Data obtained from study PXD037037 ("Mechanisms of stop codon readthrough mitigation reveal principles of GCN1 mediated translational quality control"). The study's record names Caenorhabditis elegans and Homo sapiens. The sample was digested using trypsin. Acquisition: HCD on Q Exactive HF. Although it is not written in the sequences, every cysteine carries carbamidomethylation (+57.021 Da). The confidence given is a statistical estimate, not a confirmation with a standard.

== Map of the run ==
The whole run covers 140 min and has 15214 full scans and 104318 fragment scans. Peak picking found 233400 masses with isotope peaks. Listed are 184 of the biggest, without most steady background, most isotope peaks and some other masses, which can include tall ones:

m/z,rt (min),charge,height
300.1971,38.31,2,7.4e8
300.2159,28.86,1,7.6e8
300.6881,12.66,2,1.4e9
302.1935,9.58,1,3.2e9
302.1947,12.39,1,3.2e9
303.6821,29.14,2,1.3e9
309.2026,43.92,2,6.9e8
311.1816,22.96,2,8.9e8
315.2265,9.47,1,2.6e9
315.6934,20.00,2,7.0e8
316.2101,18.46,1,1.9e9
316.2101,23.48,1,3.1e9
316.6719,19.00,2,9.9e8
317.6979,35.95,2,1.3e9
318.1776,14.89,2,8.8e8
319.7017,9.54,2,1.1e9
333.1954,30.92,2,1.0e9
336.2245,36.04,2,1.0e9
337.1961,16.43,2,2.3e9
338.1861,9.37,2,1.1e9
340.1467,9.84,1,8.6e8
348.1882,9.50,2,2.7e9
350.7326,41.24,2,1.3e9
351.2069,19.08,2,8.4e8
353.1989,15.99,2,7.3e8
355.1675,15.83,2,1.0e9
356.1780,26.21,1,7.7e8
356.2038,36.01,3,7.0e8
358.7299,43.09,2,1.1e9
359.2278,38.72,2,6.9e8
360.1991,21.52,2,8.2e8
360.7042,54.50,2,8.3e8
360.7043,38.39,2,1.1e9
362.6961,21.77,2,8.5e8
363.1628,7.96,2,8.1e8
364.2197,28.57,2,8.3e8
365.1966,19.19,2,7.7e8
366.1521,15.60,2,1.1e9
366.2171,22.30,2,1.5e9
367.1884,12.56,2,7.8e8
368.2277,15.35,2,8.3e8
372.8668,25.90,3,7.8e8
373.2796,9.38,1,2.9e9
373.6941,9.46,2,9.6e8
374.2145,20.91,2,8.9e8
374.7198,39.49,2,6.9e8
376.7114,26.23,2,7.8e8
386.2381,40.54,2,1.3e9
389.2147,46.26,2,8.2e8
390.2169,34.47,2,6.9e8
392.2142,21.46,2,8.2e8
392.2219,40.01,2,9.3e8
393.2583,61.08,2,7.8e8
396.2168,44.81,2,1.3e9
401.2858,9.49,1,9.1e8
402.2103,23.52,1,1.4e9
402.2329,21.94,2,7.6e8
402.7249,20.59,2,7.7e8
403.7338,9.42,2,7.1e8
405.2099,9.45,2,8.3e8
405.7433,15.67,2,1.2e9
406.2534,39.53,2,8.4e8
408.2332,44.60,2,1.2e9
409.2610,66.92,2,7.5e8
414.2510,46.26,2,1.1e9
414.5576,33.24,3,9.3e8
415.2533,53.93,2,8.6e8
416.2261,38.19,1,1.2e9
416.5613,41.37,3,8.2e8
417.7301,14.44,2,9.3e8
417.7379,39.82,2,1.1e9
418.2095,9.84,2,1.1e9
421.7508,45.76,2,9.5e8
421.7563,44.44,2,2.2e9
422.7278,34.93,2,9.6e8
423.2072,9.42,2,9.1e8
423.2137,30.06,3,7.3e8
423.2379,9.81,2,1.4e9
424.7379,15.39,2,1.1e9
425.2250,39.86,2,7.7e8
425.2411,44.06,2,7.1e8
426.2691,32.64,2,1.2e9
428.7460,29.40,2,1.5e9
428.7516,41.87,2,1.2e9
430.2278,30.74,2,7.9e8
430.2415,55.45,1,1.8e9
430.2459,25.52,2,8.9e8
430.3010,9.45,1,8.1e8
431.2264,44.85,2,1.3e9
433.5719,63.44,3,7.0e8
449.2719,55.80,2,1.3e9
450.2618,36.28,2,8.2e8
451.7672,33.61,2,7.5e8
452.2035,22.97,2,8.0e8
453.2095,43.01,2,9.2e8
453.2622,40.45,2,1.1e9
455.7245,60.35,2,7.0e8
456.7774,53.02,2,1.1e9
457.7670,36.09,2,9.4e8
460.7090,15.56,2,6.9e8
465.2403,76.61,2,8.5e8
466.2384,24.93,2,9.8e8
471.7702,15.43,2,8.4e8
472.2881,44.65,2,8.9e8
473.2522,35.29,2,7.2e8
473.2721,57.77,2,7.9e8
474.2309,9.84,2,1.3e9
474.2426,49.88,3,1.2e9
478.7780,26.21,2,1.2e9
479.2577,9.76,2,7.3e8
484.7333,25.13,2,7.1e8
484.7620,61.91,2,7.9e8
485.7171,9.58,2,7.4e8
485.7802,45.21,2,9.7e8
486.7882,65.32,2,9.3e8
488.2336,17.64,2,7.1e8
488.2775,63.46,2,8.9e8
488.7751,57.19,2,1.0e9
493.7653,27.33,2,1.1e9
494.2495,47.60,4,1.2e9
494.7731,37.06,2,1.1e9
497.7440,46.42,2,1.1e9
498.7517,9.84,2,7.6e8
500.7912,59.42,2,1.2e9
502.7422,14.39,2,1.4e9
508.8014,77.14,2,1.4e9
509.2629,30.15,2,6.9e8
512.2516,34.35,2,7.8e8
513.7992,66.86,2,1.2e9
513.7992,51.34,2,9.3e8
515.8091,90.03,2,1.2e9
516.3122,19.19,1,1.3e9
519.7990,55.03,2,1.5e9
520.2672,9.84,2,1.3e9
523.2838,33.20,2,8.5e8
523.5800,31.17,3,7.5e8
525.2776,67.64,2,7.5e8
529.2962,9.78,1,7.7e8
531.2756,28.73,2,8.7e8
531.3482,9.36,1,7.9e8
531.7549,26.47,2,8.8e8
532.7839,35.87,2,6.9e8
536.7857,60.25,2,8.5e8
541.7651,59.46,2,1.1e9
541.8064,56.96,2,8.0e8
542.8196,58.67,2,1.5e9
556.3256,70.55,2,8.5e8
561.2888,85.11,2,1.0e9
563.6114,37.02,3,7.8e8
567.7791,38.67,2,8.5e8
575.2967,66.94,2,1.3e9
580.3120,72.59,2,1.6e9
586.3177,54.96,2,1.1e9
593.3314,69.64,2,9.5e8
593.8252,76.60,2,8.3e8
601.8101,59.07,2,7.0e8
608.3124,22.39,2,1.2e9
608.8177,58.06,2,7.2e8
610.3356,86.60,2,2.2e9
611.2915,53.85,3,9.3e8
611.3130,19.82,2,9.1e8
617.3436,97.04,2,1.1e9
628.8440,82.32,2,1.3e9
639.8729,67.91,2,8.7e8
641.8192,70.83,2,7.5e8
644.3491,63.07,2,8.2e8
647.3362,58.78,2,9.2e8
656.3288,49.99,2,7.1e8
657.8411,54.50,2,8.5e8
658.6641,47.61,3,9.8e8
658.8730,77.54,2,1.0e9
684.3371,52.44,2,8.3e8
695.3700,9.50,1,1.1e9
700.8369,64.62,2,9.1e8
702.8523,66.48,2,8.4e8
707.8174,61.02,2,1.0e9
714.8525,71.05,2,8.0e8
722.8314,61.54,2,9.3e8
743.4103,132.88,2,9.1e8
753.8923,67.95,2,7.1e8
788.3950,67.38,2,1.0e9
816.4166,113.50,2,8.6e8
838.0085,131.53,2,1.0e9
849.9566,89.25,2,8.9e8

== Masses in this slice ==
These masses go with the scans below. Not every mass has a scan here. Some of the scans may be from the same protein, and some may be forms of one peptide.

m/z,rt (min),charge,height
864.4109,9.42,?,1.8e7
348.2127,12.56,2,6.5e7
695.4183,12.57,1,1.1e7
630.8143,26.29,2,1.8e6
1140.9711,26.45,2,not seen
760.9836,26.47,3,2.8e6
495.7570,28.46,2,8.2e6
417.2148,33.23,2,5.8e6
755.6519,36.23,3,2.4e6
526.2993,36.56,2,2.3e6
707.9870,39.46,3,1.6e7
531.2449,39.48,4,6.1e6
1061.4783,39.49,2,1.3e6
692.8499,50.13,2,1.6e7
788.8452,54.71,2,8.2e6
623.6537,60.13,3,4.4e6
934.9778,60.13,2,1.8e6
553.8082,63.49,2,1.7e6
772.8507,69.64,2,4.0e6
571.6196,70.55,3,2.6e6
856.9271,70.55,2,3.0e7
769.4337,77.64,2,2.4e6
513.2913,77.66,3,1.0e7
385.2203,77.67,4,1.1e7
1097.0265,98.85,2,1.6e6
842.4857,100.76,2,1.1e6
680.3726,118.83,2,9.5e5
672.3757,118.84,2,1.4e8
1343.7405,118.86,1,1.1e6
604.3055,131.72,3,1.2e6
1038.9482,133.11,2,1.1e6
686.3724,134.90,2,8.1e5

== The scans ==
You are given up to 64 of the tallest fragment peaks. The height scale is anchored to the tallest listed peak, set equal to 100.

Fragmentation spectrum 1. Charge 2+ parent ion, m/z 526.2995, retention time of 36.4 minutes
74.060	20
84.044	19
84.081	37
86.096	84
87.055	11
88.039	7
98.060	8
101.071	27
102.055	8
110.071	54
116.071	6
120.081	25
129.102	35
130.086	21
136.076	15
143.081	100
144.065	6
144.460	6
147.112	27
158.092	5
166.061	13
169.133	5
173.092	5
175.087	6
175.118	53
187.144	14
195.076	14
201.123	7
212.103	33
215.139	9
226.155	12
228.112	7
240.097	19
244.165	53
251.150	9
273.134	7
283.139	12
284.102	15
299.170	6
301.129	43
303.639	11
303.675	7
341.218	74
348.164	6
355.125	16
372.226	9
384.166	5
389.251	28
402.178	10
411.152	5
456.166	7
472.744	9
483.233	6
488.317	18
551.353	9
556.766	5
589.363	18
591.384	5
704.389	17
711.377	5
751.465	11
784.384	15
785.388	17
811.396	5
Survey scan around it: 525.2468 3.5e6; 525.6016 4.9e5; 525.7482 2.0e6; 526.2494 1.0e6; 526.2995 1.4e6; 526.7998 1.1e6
Rank 1: YHTVPLPPK, 99%
Identified fragments: {"y(1) +K": 147.112, "y(2) +P": 244.165, "y(3) +P": 341.218, "y(5) +PL": 551.353, "y(7) +TV": 751.465, "b(2) +YH": 301.129, "b(3) +T": 402.178, "b(6) +VPL": 711.377, "y(1)-18": 129.102, "y(1)-17": 130.086, "y(2)-18": 226.155, "b(3)-18": 384.166, "b(4)-18": 483.233, "a(2)": 273.134, "immonium T": 74.060, "immonium K-17": 84.081, "immonium L/I": 86.096, "immonium H": 110.071, "immonium Y": 136.076}

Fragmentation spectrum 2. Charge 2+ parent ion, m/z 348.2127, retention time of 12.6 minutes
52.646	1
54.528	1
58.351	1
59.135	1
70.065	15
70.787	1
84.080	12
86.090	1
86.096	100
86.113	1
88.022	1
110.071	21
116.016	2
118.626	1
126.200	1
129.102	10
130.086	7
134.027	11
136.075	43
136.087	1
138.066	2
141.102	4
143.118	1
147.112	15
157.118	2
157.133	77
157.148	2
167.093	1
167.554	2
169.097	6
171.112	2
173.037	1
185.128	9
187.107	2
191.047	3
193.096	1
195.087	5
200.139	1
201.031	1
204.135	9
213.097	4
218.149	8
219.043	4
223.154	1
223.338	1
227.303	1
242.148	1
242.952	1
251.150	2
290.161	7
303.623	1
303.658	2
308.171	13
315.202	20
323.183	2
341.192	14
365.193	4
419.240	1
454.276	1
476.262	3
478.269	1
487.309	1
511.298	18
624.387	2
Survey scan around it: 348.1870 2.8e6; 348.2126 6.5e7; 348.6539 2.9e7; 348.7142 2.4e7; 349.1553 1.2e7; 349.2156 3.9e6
Rank 1: ALGLHGK, 99%
Identified fragments: {"y(1) +K": 147.112, "y(2) +G": 204.135, "y(3) +H": 341.192, "y(4) +L": 454.276, "y(5) +G": 511.298, "y(6) +L": 624.387, "b(2) +AL": 185.128, "b(3) +G": 242.148, "y(1)-18": 129.102, "y(1)-17": 130.086, "y(2)-17": 187.107, "y(3)-18": 323.183, "a(2)": 157.133, "internal-LG-28": 143.118, "internal-HG-28": 167.093, "internal-LG": 171.112, "internal-HG": 195.087, "internal-LH-28": 223.154, "internal-LH": 251.150, "internal-GLH": 308.171, "internal-GLHG": 365.193, "immonium K-17": 84.080, "immonium L/I": 86.096, "immonium H": 110.071}

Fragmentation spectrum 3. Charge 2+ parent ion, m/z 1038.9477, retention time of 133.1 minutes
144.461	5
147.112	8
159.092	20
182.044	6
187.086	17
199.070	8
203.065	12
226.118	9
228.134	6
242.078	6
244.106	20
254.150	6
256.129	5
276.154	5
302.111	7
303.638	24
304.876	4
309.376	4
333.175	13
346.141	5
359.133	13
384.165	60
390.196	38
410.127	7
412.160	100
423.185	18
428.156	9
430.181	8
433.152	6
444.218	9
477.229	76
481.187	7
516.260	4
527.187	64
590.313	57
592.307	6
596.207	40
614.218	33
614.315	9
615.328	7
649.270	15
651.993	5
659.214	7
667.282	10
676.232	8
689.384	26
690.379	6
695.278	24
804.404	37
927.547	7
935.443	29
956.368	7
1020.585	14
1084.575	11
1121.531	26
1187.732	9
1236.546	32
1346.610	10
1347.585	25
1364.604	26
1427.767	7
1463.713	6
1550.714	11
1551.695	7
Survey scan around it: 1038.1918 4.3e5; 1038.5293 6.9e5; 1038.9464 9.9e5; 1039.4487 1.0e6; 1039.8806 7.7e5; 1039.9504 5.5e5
Rank 1: EGGWD[-18.0106]SVQDWMDVLSGGEK, 85%
Identified fragments: {"y(1) +K": 147.112, "y(2) +E": 276.154, "y(3) +G": 333.175, "y(4) +G": 390.196, "y(5) +S": 477.229, "y(6) +L": 590.313, "y(7) +V": 689.384, "y(8) +D": 804.404, "y(9) +M": 935.443, "y(10) +W": 1121.531, "y(11) +D": 1236.546, "y(12) +Q": 1364.604, "y(14) +SV": 1550.714, "b(5)": 527.187, "b(6) +S": 614.218, "b(9) +VQD": 956.368, "y(12)-18": 1346.610, "y(12)-17": 1347.585, "b(4)-18": 412.160, "b(6)-18": 596.207, "b(7)-18": 695.278, "internal-VQ": 228.134, "internal-GW": 244.106, "internal-DW": 302.111, "internal-MDV": 346.141, "internal-GWD[-18.0106]S": 428.156, "internal-DWM": 433.152, "immonium W": 159.092}

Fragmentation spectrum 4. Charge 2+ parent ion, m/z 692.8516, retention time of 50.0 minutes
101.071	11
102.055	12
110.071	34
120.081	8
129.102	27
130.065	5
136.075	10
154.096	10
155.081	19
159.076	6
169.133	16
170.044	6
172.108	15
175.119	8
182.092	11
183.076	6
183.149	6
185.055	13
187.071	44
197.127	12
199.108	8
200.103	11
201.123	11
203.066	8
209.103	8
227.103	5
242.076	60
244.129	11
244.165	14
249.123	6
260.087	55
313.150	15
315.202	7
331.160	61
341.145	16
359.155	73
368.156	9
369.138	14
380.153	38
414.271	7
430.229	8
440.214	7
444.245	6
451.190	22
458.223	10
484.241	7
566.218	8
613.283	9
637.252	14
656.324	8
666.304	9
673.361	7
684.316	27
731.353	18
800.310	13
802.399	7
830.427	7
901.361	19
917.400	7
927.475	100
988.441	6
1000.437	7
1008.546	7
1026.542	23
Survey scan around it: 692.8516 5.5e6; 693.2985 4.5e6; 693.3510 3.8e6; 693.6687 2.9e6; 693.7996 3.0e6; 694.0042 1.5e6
Rank 1: DSGVVPVGTEEAPK, 99%
Identified fragments: {"y(2) +PK": 244.165, "y(3) +A": 315.202, "y(4) +E": 444.245, "y(7) +GTE": 731.353, "y(8) +V": 830.427, "y(9) +P": 927.475, "y(10) +V": 1026.542, "b(2) +DS": 203.066, "b(3) +G": 260.087, "b(4) +V": 359.155, "b(5) +V": 458.223, "y(1)-18": 129.102, "y(6)-18": 656.324, "b(2)-18": 185.055, "b(3)-18": 242.076, "b(4)-18": 341.145, "b(5)-18": 440.214, "a(4)": 331.160, "a(5)": 430.229, "internal-GT": 159.076, "internal-VP-28": 169.133, "internal-VP": 197.127, "internal-SGV": 244.129, "internal-PVGTE": 484.241, "internal-PVGTEE": 613.283, "immonium E": 102.055}

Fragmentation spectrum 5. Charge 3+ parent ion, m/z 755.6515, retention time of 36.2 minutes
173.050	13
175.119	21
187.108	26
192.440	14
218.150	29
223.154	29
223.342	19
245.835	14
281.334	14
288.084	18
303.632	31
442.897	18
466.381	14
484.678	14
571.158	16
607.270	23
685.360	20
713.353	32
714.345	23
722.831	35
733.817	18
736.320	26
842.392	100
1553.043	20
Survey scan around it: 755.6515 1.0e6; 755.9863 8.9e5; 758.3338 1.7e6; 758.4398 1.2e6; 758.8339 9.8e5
Rank 1: LERENAEVDGDDDAEEMEAK, 90%
Identified fragments: {"y(2) +AK": 218.150, "y(5) +EME": 607.270, "y(6) +E": 736.320, "b(6)": 713.353, "b(7) +E": 842.392, "a(6)": 685.360}

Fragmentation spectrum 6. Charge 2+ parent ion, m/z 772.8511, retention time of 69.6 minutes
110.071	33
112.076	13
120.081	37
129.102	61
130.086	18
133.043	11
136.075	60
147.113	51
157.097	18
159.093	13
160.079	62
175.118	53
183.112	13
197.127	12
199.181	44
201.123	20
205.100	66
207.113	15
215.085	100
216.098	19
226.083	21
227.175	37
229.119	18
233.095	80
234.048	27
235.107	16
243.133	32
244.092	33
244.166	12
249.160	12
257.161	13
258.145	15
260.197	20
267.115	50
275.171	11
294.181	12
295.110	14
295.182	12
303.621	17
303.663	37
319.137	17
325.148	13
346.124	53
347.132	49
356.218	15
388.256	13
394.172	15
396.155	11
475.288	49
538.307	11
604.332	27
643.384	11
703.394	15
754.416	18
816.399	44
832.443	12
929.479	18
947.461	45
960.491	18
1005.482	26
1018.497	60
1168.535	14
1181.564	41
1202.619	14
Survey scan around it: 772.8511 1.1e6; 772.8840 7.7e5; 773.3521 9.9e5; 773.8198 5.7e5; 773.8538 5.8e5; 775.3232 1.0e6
Rank 1: MTMYADEVESQLK, 99%
Identified fragments: {"y(1) +K": 147.113, "y(2) +L": 260.197, "y(3) +Q": 388.256, "y(4) +S": 475.288, "y(5) +E": 604.332, "y(6) +V": 703.394, "y(7) +E": 832.443, "y(8) +D": 947.461, "y(9) +A": 1018.497, "y(10) +Y": 1181.564, "b(2) +MT": 233.095, "y(1)-18": 129.102, "y(1)-17": 130.086, "b(2)-18": 215.085, "b(3)-18": 346.124, "a(2)": 205.100, "immonium Y": 136.075}

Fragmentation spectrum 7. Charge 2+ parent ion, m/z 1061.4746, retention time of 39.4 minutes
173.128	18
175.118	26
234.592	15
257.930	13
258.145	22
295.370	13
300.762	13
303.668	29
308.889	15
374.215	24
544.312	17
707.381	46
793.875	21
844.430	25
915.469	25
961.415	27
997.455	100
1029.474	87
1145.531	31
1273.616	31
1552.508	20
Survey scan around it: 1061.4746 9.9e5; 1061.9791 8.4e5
Rank 1: SLGVDM[+15.9949]DDKDDAHYAVQAR, 99%
Identified fragments: {"y(1) +R": 175.118, "y(3) +QA": 374.215, "y(5) +AV": 544.312, "y(6) +Y": 707.381, "y(7) +H": 844.430, "y(8) +A": 915.469, "y(10) +DD": 1145.531, "y(11) +K": 1273.616, "y(17)^2": 961.415, "b(3) +SLG": 258.145, "a(2)": 173.128, "parent-64^2": 1029.474}

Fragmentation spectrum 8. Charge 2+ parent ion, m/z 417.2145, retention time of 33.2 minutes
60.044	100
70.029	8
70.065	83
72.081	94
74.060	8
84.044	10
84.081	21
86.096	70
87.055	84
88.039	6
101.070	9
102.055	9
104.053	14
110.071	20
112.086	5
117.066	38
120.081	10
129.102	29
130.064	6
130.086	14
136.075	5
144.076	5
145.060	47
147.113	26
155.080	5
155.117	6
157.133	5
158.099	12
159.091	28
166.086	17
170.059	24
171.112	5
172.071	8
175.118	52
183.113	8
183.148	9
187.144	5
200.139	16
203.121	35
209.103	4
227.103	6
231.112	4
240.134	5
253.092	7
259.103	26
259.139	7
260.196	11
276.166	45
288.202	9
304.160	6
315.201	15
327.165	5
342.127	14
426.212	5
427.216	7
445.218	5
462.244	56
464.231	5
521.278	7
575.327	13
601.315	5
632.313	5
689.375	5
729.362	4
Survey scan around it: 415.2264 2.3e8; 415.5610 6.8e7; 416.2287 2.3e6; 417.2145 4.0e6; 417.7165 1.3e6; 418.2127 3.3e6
Rank 1: SGNLWTR, 99%
Identified fragments: {"y(1) +R": 175.118, "y(2) +T": 276.166, "y(3) +W": 462.244, "y(4) +L": 575.327, "y(5) +N": 689.375, "b(2) +SG": 145.060, "b(3) +N": 259.103, "y(2)-17": 259.139, "y(3)-17": 445.218, "y(6)-17": 729.362, "a(1)": 60.044, "a(2)": 117.066, "internal-GN-28": 144.076, "internal-GN": 172.071, "immonium T": 74.060, "immonium L/I": 86.096, "immonium N": 87.055, "immonium R-17": 112.086, "immonium W": 159.091}

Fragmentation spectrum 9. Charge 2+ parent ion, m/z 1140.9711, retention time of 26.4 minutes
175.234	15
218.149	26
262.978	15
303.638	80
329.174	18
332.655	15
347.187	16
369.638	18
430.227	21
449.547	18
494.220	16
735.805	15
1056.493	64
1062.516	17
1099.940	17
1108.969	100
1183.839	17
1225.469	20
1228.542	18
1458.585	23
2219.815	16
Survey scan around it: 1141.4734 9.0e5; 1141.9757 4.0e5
Rank 1: LERENAEVDGDDDAEEM[+15.9949]EAK, 90%
Identified fragments: {"y(2) +AK": 218.149, "y(3) +E": 347.187, "y(4) +M[+15.9949]": 494.220, "y(11)": 1225.469, "b(9)": 1056.493, "b(11) +GD": 1228.542, "b(13) +DD": 1458.585, "y(4)-64": 430.227, "parent-64^2": 1108.969}

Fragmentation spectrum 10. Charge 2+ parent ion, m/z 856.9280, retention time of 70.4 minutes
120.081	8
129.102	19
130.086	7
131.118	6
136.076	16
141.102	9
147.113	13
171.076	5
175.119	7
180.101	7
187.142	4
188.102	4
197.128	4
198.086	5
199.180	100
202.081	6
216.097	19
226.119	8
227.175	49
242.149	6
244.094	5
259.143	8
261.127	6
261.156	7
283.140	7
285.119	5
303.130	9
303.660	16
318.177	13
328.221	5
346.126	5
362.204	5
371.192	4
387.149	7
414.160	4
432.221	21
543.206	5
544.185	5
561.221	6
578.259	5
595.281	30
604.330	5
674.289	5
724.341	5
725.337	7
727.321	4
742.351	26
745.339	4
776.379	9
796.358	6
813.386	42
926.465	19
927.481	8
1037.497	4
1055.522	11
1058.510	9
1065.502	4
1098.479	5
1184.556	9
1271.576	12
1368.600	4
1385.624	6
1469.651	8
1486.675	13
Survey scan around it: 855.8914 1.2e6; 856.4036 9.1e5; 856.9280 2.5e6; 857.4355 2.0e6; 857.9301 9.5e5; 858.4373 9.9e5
Rank 1: LITNSEEIAFYNGNK, 99%
Identified fragments: {"y(1) +K": 147.113, "y(2) +N": 261.156, "y(3) +G": 318.177, "y(4) +N": 432.221, "y(5) +Y": 595.281, "y(6) +F": 742.351, "y(7) +A": 813.386, "y(8) +I": 926.465, "y(9) +E": 1055.522, "y(10) +E": 1184.556, "y(11) +S": 1271.576, "y(12) +N": 1385.624, "y(13) +T": 1486.675, "b(2) +LI": 227.175, "b(3) +T": 328.221, "y(1)-18": 129.102, "y(1)-17": 130.086, "y(5)-17": 578.259, "y(7)-17": 796.358, "y(9)-18": 1037.497, "y(12)-17": 1368.600, "y(13)-17": 1469.651, "a(2)": 199.180, "internal-TN-28": 188.102, "internal-TN-18": 198.086, "internal-NS": 202.081, "internal-TN": 216.097, "internal-TNS-18": 285.119, "internal-TNS": 303.130, "internal-SEE": 346.126, "immonium F": 120.081, "immonium Y": 136.076}

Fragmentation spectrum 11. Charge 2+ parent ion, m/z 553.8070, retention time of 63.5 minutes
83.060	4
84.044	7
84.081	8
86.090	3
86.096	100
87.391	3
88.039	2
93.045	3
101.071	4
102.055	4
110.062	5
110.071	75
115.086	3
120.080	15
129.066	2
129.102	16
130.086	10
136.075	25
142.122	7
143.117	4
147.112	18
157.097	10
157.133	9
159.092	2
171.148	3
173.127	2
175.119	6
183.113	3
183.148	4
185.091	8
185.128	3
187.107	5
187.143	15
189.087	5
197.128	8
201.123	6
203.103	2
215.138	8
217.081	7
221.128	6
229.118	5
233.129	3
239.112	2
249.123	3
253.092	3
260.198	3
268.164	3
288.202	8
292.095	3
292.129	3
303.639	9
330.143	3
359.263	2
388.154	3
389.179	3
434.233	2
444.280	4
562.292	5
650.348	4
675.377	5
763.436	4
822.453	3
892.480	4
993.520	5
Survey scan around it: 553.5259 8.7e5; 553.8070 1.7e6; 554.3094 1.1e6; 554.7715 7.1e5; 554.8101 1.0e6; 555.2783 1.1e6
Rank 1: ITELM[+31.9898]QVLK, 90%
Identified fragments: {"y(1) +K": 147.112, "y(2) +L": 260.198, "y(3) +V": 359.263, "y(5) +M[+31.9898]Q": 650.348, "y(6) +L": 763.436, "y(7) +E": 892.480, "y(8) +T": 993.520, "b(2) +IT": 215.138, "y(1)-18": 129.102, "y(1)-17": 130.086, "b(2)-18": 197.128, "a(2)": 187.143, "immonium E-18": 84.044, "immonium K-17": 84.081, "immonium L/I": 86.096, "immonium Q": 101.071, "immonium E": 102.055}

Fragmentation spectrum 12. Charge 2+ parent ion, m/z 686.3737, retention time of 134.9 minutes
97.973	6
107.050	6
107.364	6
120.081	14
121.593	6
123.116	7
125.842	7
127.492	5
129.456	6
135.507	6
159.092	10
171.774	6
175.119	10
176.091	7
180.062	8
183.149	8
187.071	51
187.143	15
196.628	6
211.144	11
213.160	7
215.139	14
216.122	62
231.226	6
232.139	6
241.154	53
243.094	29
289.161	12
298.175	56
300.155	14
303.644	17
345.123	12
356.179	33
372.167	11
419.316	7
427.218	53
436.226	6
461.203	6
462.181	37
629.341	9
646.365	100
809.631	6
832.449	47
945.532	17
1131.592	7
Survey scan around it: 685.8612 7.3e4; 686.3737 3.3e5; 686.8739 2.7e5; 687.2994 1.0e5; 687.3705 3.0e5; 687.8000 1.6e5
Rank 1: [+27.9949]-VLGELWPLFGGR, 85%
Identified fragments: {"y(1) +R": 175.119, "y(2) +G": 232.139, "y(3) +G": 289.161, "y(4) +F": 436.226, "y(6) +PL": 646.365, "y(7) +W": 832.449, "y(8) +L": 945.532, "y(10) +GE": 1131.592, "b(2) +[+27.9949]-VL": 241.154, "b(3) +G": 298.175, "b(4) +E": 427.218, "y(6)-17": 629.341, "a(2)": 213.160, "internal-PL-28": 183.149, "internal-GE": 187.071, "internal-PL": 211.144, "internal-LGE": 300.155, "immonium F": 120.081, "immonium W": 159.092}

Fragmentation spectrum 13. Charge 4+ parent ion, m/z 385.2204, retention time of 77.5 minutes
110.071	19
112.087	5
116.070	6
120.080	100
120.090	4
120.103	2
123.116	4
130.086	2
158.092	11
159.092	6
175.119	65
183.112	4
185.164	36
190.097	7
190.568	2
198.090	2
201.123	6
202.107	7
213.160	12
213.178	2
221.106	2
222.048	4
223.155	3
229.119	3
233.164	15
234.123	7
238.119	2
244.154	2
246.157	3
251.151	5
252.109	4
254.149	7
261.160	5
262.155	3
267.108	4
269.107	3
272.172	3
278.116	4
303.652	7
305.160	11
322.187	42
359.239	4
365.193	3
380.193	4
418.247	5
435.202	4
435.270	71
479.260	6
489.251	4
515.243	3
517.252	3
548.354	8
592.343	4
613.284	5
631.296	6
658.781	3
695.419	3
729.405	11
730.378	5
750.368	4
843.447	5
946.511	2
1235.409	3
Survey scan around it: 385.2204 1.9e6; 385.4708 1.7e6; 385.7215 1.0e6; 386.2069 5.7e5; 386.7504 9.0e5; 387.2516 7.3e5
Rank 1: LVEHLHNFILFR, 99%
Identified fragments: {"y(1) +R": 175.119, "y(2) +F": 322.187, "y(3) +L": 435.270, "y(4) +I": 548.354, "y(5) +F": 695.419, "b(2) +LV": 213.160, "b(4) +EH": 479.260, "b(5) +L": 592.343, "b(6) +H": 729.405, "b(7) +N": 843.447, "y(1)-17": 158.092, "y(2)-17": 305.160, "y(3)-17": 418.247, "a(2)": 185.164, "internal-VE-28": 201.123, "internal-HL-28": 223.155, "internal-VE": 229.119, "internal-FI-28": 233.164, "internal-HL": 251.151, "internal-HN": 252.109, "internal-FI": 261.160, "internal-EH": 267.108, "internal-LHN": 365.193, "internal-EHL": 380.193, "internal-EHLH": 517.252, "immonium H": 110.071, "immonium R-17": 112.087, "immonium F": 120.080}

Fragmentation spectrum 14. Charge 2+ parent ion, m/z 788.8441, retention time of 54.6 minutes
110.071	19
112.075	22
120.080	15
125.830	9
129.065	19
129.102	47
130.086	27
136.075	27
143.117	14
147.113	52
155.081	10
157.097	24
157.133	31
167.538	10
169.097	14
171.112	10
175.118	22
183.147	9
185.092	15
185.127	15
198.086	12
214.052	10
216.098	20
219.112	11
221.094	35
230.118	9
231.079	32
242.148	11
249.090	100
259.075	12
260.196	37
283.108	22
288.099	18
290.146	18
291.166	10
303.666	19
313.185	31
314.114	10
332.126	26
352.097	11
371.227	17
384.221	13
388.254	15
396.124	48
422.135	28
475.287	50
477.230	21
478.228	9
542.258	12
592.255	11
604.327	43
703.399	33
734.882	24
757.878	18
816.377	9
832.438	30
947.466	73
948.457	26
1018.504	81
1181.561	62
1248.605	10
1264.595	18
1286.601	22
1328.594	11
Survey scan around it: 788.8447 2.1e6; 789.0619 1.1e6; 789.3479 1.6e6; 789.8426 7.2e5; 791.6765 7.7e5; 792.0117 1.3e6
Compared with scan 6, the neutral mass is about 31.99 Da heavier. Shared peaks include scan 6's y(3), y(4), y(5), y(6), y(7), y(8), y(9) and y(10).
Rank 1: M[+15.9949]TM[+15.9949]YADEVESQLK, 99%
Identified fragments: {"y(1) +K": 147.113, "y(2) +L": 260.196, "y(3) +Q": 388.254, "y(4) +S": 475.287, "y(5) +E": 604.327, "y(6) +V": 703.399, "y(7) +E": 832.438, "y(8) +D": 947.466, "y(9) +A": 1018.504, "y(10) +Y": 1181.561, "y(11) +M[+15.9949]": 1328.594, "b(2) +M[+15.9949]T": 249.090, "b(3) +M[+15.9949]": 396.124, "y(1)-18": 129.102, "y(1)-17": 130.086, "y(3)-17": 371.227, "y(11)-64": 1264.595, "b(2)-64": 185.092, "b(2)-18": 231.079, "b(3)-64": 332.126, "a(2)": 221.094, "internal-SQ-18": 198.086, "internal-SQ": 216.098, "internal-QL": 242.148, "immonium Y": 136.075}

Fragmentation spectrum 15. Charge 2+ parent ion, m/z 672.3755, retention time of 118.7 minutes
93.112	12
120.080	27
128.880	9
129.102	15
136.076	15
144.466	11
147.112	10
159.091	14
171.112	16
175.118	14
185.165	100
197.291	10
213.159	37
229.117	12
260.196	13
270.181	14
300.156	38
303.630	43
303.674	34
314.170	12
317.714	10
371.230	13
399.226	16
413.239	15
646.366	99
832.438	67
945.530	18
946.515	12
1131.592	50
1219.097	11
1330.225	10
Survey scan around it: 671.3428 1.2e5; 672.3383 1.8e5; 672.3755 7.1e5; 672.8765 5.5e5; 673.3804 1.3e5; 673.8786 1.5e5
Relative to scan 12, this peptide measures about 28.00 Da lighter. Recurring here: scan 12's y(1), y(6), y(7), y(8) and y(10). Shifted by that mass: scan 12's b(2) to 213.159, b(3) to 270.181, b(4) to 399.226.
Rank 1: VLGELWPLFGGR, 99%
Identified fragments: {"y(1) +R": 175.118, "y(6)": 646.366, "y(7) +W": 832.438, "y(8) +L": 945.530, "y(10) +GE": 1131.592, "b(2) +VL": 213.159, "b(3) +G": 270.181, "b(4) +E": 399.226, "a(2)": 185.165, "a(4)": 371.230, "internal-LG": 171.112, "internal-LGE": 300.156, "internal-LGEL": 413.239, "immonium F": 120.080, "immonium W": 159.091}

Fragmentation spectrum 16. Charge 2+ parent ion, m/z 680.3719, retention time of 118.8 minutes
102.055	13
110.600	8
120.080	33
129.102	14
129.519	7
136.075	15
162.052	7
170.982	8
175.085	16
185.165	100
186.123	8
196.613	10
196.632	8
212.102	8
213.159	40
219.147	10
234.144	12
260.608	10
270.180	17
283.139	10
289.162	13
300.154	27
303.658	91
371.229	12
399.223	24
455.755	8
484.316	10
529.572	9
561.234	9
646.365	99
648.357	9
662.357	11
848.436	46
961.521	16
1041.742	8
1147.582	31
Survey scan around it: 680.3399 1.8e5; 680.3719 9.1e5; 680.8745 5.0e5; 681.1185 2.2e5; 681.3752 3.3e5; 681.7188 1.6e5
Compared with scan 15, the neutral mass is about 15.99 Da heavier. Recurring here: scan 15's b(2), b(3), b(4) and y(6). Moved by the same mass: scan 15's y(7) to 848.436, y(8) to 961.521, y(10) to 1147.582.
Rank 1: VLGELW[+15.9949]PLFGGR, 75%
Identified fragments: {"y(3) +GGR": 289.162, "y(6) +PLF": 646.365, "y(7) +W[+15.9949]": 848.436, "y(8) +L": 961.521, "y(10) +GE": 1147.582, "b(2) +VL": 213.159, "b(3) +G": 270.180, "b(4) +E": 399.223, "a(2)": 185.165, "a(4)": 371.229, "internal-LGE": 300.154, "immonium E": 102.055, "immonium F": 120.080}

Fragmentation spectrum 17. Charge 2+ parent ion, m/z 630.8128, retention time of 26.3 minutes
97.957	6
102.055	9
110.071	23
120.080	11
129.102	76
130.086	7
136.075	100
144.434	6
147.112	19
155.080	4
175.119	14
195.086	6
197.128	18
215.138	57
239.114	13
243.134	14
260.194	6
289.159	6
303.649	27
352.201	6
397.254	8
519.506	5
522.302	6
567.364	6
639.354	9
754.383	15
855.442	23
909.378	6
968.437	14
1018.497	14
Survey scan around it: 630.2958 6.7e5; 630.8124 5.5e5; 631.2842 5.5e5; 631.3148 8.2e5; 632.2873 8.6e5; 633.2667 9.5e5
Rank 1: ELYTDNQHLK, 99%
Identified fragments: {"y(1) +K": 147.112, "y(2) +L": 260.194, "y(3) +H": 397.254, "y(5) +NQ": 639.354, "y(6) +D": 754.383, "y(8) +YT": 1018.497, "b(2) +EL": 243.134, "y(1)-18": 129.102, "y(1)-17": 130.086, "a(1)": 102.055, "a(2)": 215.138, "immonium H": 110.071, "immonium Y": 136.075}

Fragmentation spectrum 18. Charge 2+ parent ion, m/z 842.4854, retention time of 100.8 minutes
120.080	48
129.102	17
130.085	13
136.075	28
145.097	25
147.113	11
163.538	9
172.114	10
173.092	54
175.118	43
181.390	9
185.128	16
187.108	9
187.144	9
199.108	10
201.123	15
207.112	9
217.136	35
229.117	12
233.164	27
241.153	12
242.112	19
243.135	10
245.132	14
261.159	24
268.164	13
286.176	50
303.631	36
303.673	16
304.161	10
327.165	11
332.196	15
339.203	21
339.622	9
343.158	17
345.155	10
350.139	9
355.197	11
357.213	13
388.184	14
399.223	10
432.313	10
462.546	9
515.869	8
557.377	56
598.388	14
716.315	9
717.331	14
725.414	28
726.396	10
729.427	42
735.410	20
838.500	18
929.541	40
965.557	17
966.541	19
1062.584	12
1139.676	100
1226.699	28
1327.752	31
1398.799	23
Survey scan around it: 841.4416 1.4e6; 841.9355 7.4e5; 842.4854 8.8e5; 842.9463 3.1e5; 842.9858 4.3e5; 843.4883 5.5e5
Rank 1: TALATSPITVGDLGIVR, 99%
Identified fragments: {"y(1) +R": 175.118, "y(5)": 557.377, "y(7) +GD": 729.427, "y(9) +TV": 929.541, "y(11) +PI": 1139.676, "y(12) +S": 1226.699, "y(13) +T": 1327.752, "y(14) +A": 1398.799, "b(2) +TA": 173.092, "b(3) +L": 286.176, "b(4) +A": 357.213, "b(3)-18": 268.164, "b(4)-18": 339.203, "a(2)": 145.097, "internal-AL": 185.128, "internal-TV": 201.123, "internal-DL": 229.117, "internal-GDLG": 343.158, "internal-TSPI": 399.223}

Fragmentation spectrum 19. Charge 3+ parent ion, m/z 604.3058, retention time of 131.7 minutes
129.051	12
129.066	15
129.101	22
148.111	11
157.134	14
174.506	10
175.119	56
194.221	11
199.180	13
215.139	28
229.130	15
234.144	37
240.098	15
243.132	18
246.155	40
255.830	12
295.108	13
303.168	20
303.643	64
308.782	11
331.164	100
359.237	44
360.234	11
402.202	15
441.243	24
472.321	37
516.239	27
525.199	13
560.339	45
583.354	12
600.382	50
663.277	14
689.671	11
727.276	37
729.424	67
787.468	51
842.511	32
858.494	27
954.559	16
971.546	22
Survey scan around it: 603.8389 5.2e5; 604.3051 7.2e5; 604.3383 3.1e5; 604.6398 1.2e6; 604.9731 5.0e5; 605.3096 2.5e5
Rank 1: M[+15.9949]FETMAIEIEQLLAR, 99%
Identified fragments: {"y(1) +R": 175.119, "y(2) +A": 246.155, "y(3) +L": 359.237, "y(4) +L": 472.321, "y(5) +Q": 600.382, "y(6) +E": 729.424, "y(7) +I": 842.511, "y(8) +E": 971.546, "b(2) +M[+15.9949]F": 295.108, "b(4) +ET": 525.199, "b(6) +MA": 727.276, "y(2)-17": 229.130, "y(5)-17": 583.354, "b(6)-64": 663.277, "internal-IE-28": 215.139, "internal-IE": 243.132}

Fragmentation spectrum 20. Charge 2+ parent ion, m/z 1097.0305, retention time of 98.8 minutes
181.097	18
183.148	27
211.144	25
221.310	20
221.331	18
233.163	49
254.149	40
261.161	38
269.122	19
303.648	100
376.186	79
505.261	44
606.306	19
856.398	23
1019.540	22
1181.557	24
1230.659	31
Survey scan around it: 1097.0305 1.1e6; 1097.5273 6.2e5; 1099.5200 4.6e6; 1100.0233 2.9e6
Rank 1: FIDVPTLCEM[+15.9949]LSYTPSSSK via the M+2 peak, 85%
Identified fragments: {"y(5)": 505.261, "y(6) +T": 606.306, "y(8) +SY": 856.398, "b(2) +FI": 261.161, "b(3) +D": 376.186, "a(2)": 233.163}

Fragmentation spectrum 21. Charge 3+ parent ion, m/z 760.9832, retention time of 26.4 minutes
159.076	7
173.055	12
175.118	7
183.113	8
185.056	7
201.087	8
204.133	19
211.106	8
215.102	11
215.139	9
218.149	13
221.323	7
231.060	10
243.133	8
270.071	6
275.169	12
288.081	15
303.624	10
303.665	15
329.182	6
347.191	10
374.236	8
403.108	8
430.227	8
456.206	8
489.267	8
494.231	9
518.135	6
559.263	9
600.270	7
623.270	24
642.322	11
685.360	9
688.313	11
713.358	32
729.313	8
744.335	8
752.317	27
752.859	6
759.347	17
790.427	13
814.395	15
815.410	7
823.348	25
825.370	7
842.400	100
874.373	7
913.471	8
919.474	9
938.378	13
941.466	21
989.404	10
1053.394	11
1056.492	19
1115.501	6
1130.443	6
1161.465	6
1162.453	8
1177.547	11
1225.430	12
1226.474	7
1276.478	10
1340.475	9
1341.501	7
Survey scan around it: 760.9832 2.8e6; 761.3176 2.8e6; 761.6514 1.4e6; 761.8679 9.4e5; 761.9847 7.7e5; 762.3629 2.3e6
The same neutral mass as scan 9, at another charge and at about the same time. Shared peaks include scan 9's b(9), y(2), y(3) and y(4).
Rank 1: LERENAEVDGDDDAEEM[+15.9949]EAK, 99%
Identified fragments: {"y(2) +AK": 218.149, "y(3) +E": 347.191, "y(4) +M[+15.9949]": 494.231, "y(5) +E": 623.270, "y(6) +E": 752.317, "y(7) +A": 823.348, "y(8) +D": 938.378, "y(9) +D": 1053.394, "y(12) +DGD": 1340.475, "b(2) +LE": 243.133, "b(5) +REN": 642.322, "b(6) +A": 713.358, "b(7) +E": 842.400, "b(8) +V": 941.466, "b(9) +D": 1056.492, "y(3)-18": 329.182, "y(4)-64": 430.227, "y(5)-17^2": 303.624, "y(6)-64": 688.313, "y(7)-64": 759.347, "y(8)-64": 874.373, "y(9)-64": 989.404, "y(12)-64": 1276.478, "b(7)-17": 825.370, "a(2)": 215.139, "a(6)": 685.360, "a(8)": 913.471, "internal-DG": 173.055, "internal-AE": 201.087, "internal-VD": 215.102, "internal-DD": 231.060, "internal-DGD": 288.081, "internal-DGDD": 403.108}

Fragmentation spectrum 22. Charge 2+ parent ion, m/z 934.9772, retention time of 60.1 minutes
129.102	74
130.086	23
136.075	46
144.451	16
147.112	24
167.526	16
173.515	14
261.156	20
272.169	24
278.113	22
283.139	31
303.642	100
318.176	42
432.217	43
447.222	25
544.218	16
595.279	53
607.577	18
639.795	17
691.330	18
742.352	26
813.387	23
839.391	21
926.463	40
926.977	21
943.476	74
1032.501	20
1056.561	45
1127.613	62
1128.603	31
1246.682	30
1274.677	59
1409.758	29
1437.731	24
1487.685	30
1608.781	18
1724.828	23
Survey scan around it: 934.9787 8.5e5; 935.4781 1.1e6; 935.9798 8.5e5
Relative to scan 10, the neutral mass is about 156.10 Da heavier. Recurring here: scan 10's y(1), y(2), y(3), y(4), y(5), y(6), y(7) and y(8).
Rank 1: RLITNSEEIAFYNGNK, 99%
Identified fragments: {"y(1) +K": 147.112, "y(2) +N": 261.156, "y(3) +G": 318.176, "y(4) +N": 432.217, "y(5) +Y": 595.279, "y(6) +F": 742.352, "y(7) +A": 813.387, "y(8) +I": 926.463, "b(8)": 943.476, "b(9) +I": 1056.561, "b(10) +A": 1127.613, "b(11) +F": 1274.677, "b(12) +Y": 1437.731, "b(14) +NG": 1608.781, "y(1)-18": 129.102, "y(1)-17": 130.086, "internal-YN": 278.113, "immonium Y": 136.075}

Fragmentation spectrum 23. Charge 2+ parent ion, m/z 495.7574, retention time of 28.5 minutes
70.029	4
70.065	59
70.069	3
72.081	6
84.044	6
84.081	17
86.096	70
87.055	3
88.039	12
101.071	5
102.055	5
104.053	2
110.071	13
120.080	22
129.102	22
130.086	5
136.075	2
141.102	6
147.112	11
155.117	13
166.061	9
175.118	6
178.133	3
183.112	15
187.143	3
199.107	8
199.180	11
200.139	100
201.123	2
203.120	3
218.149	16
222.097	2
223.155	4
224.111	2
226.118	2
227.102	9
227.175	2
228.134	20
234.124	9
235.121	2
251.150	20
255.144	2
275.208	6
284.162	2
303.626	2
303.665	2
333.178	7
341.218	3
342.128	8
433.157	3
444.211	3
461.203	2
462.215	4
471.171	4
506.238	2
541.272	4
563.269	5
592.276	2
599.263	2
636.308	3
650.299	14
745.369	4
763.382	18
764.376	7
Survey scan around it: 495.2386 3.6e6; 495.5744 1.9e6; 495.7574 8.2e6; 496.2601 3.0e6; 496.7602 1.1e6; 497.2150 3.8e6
Rank 1: NIISTEDAK, 99%
Identified fragments: {"y(1) +K": 147.112, "y(2) +A": 218.149, "y(3) +D": 333.178, "y(4) +E": 462.215, "y(5) +T": 563.269, "y(6) +S": 650.299, "y(7) +I": 763.382, "b(2) +NI": 228.134, "b(3) +I": 341.218, "y(1)-18": 129.102, "y(1)-17": 130.086, "y(2)-17": 201.123, "y(4)-18": 444.211, "y(7)-18": 745.369, "a(1)": 87.055, "a(2)": 200.139, "internal-II-28": 199.180, "internal-II": 227.175, "internal-STED": 433.157, "immonium E-18": 84.044, "immonium K-17": 84.081, "immonium L/I": 86.096, "immonium D": 88.039, "immonium E": 102.055}

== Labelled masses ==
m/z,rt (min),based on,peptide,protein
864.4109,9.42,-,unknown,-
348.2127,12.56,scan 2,ALGLHGK,ABCD3
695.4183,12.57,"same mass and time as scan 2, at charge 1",ALGLHGK,ABCD3
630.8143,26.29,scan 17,ELYTDNQHLK,CDK5RAP2
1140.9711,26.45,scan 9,LERENAEVDGDDDAEEM[+15.9949]EAK,EIF2S1
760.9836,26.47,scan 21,LERENAEVDGDDDAEEM[+15.9949]EAK,EIF2S1
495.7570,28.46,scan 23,NIISTEDAK,C9orf78
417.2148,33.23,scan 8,SGNLWTR,NCBP3
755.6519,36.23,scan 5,LERENAEVDGDDDAEEMEAK,EIF2S1
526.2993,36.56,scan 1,YHTVPLPPK,TMEM126B
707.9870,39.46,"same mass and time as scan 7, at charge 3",SLGVDM[+15.9949]DDKDDAHYAVQAR,GTPBP4
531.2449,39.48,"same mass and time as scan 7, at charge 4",SLGVDM[+15.9949]DDKDDAHYAVQAR,GTPBP4
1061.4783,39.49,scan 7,SLGVDM[+15.9949]DDKDDAHYAVQAR,GTPBP4
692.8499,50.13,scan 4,DSGVVPVGTEEAPK,TMEM126B
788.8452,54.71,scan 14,M[+15.9949]TM[+15.9949]YADEVESQLK,NCBP3
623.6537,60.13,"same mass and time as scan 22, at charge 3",RLITNSEEIAFYNGNK,ABCD3
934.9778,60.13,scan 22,RLITNSEEIAFYNGNK,ABCD3
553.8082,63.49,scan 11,ITELM[+31.9898]QVLK,ABCD3
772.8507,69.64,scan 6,MTMYADEVESQLK,NCBP3
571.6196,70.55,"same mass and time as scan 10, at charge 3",LITNSEEIAFYNGNK,ABCD3
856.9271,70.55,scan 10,LITNSEEIAFYNGNK,ABCD3
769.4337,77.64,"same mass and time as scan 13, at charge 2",LVEHLHNFILFR,ABCD3
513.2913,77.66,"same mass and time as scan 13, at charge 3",LVEHLHNFILFR,ABCD3
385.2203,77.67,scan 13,LVEHLHNFILFR,ABCD3
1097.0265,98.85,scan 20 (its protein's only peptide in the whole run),FIDVPTLCEM[+15.9949]LSYTPSSSK via the M+2 peak,MPI (rests on one peptide)
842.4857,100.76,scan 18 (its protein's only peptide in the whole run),TALATSPITVGDLGIVR,YJU2B (rests on one peptide)
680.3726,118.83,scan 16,VLGELW[+15.9949]PLFGGR (uncertain),"ABCD3, if the peptide is right"
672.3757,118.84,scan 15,VLGELWPLFGGR,ABCD3
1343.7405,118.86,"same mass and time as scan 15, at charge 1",VLGELWPLFGGR,ABCD3
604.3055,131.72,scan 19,M[+15.9949]FETMAIEIEQLLAR,GOSR1
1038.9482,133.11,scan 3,EGGWD[-18.0106]SVQDWMDVLSGGEK,ABCD3
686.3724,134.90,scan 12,[+27.9949]-VLGELWPLFGGR,ABCD3

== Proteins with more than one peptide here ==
- Scans 1 and 4: 2 peptides of Complex I assembly factor TMEM126B, mitochondrial (TMEM126B, Q8IUX1, Homo sapiens). These scans cover residues 14-27 and 171-179 of its 230 residues.
- Scans 2, 3, 10, 11, 12, 13, 15 and 22: 7 peptides of ATP-binding cassette sub-family D member 3 (ABCD3, P28288, Homo sapiens). These scans cover residues 32-38, 271-286, 299-310, 391-399, 485-496 and 558-576 of its 659 residues. Scan 16 may belong here too.
- Scans 6, 8 and 14: 2 peptides of Nuclear cap-binding protein subunit 3 (NCBP3, Q53F19, Homo sapiens). These scans cover residues 422-434 and 542-548 of its 620 residues.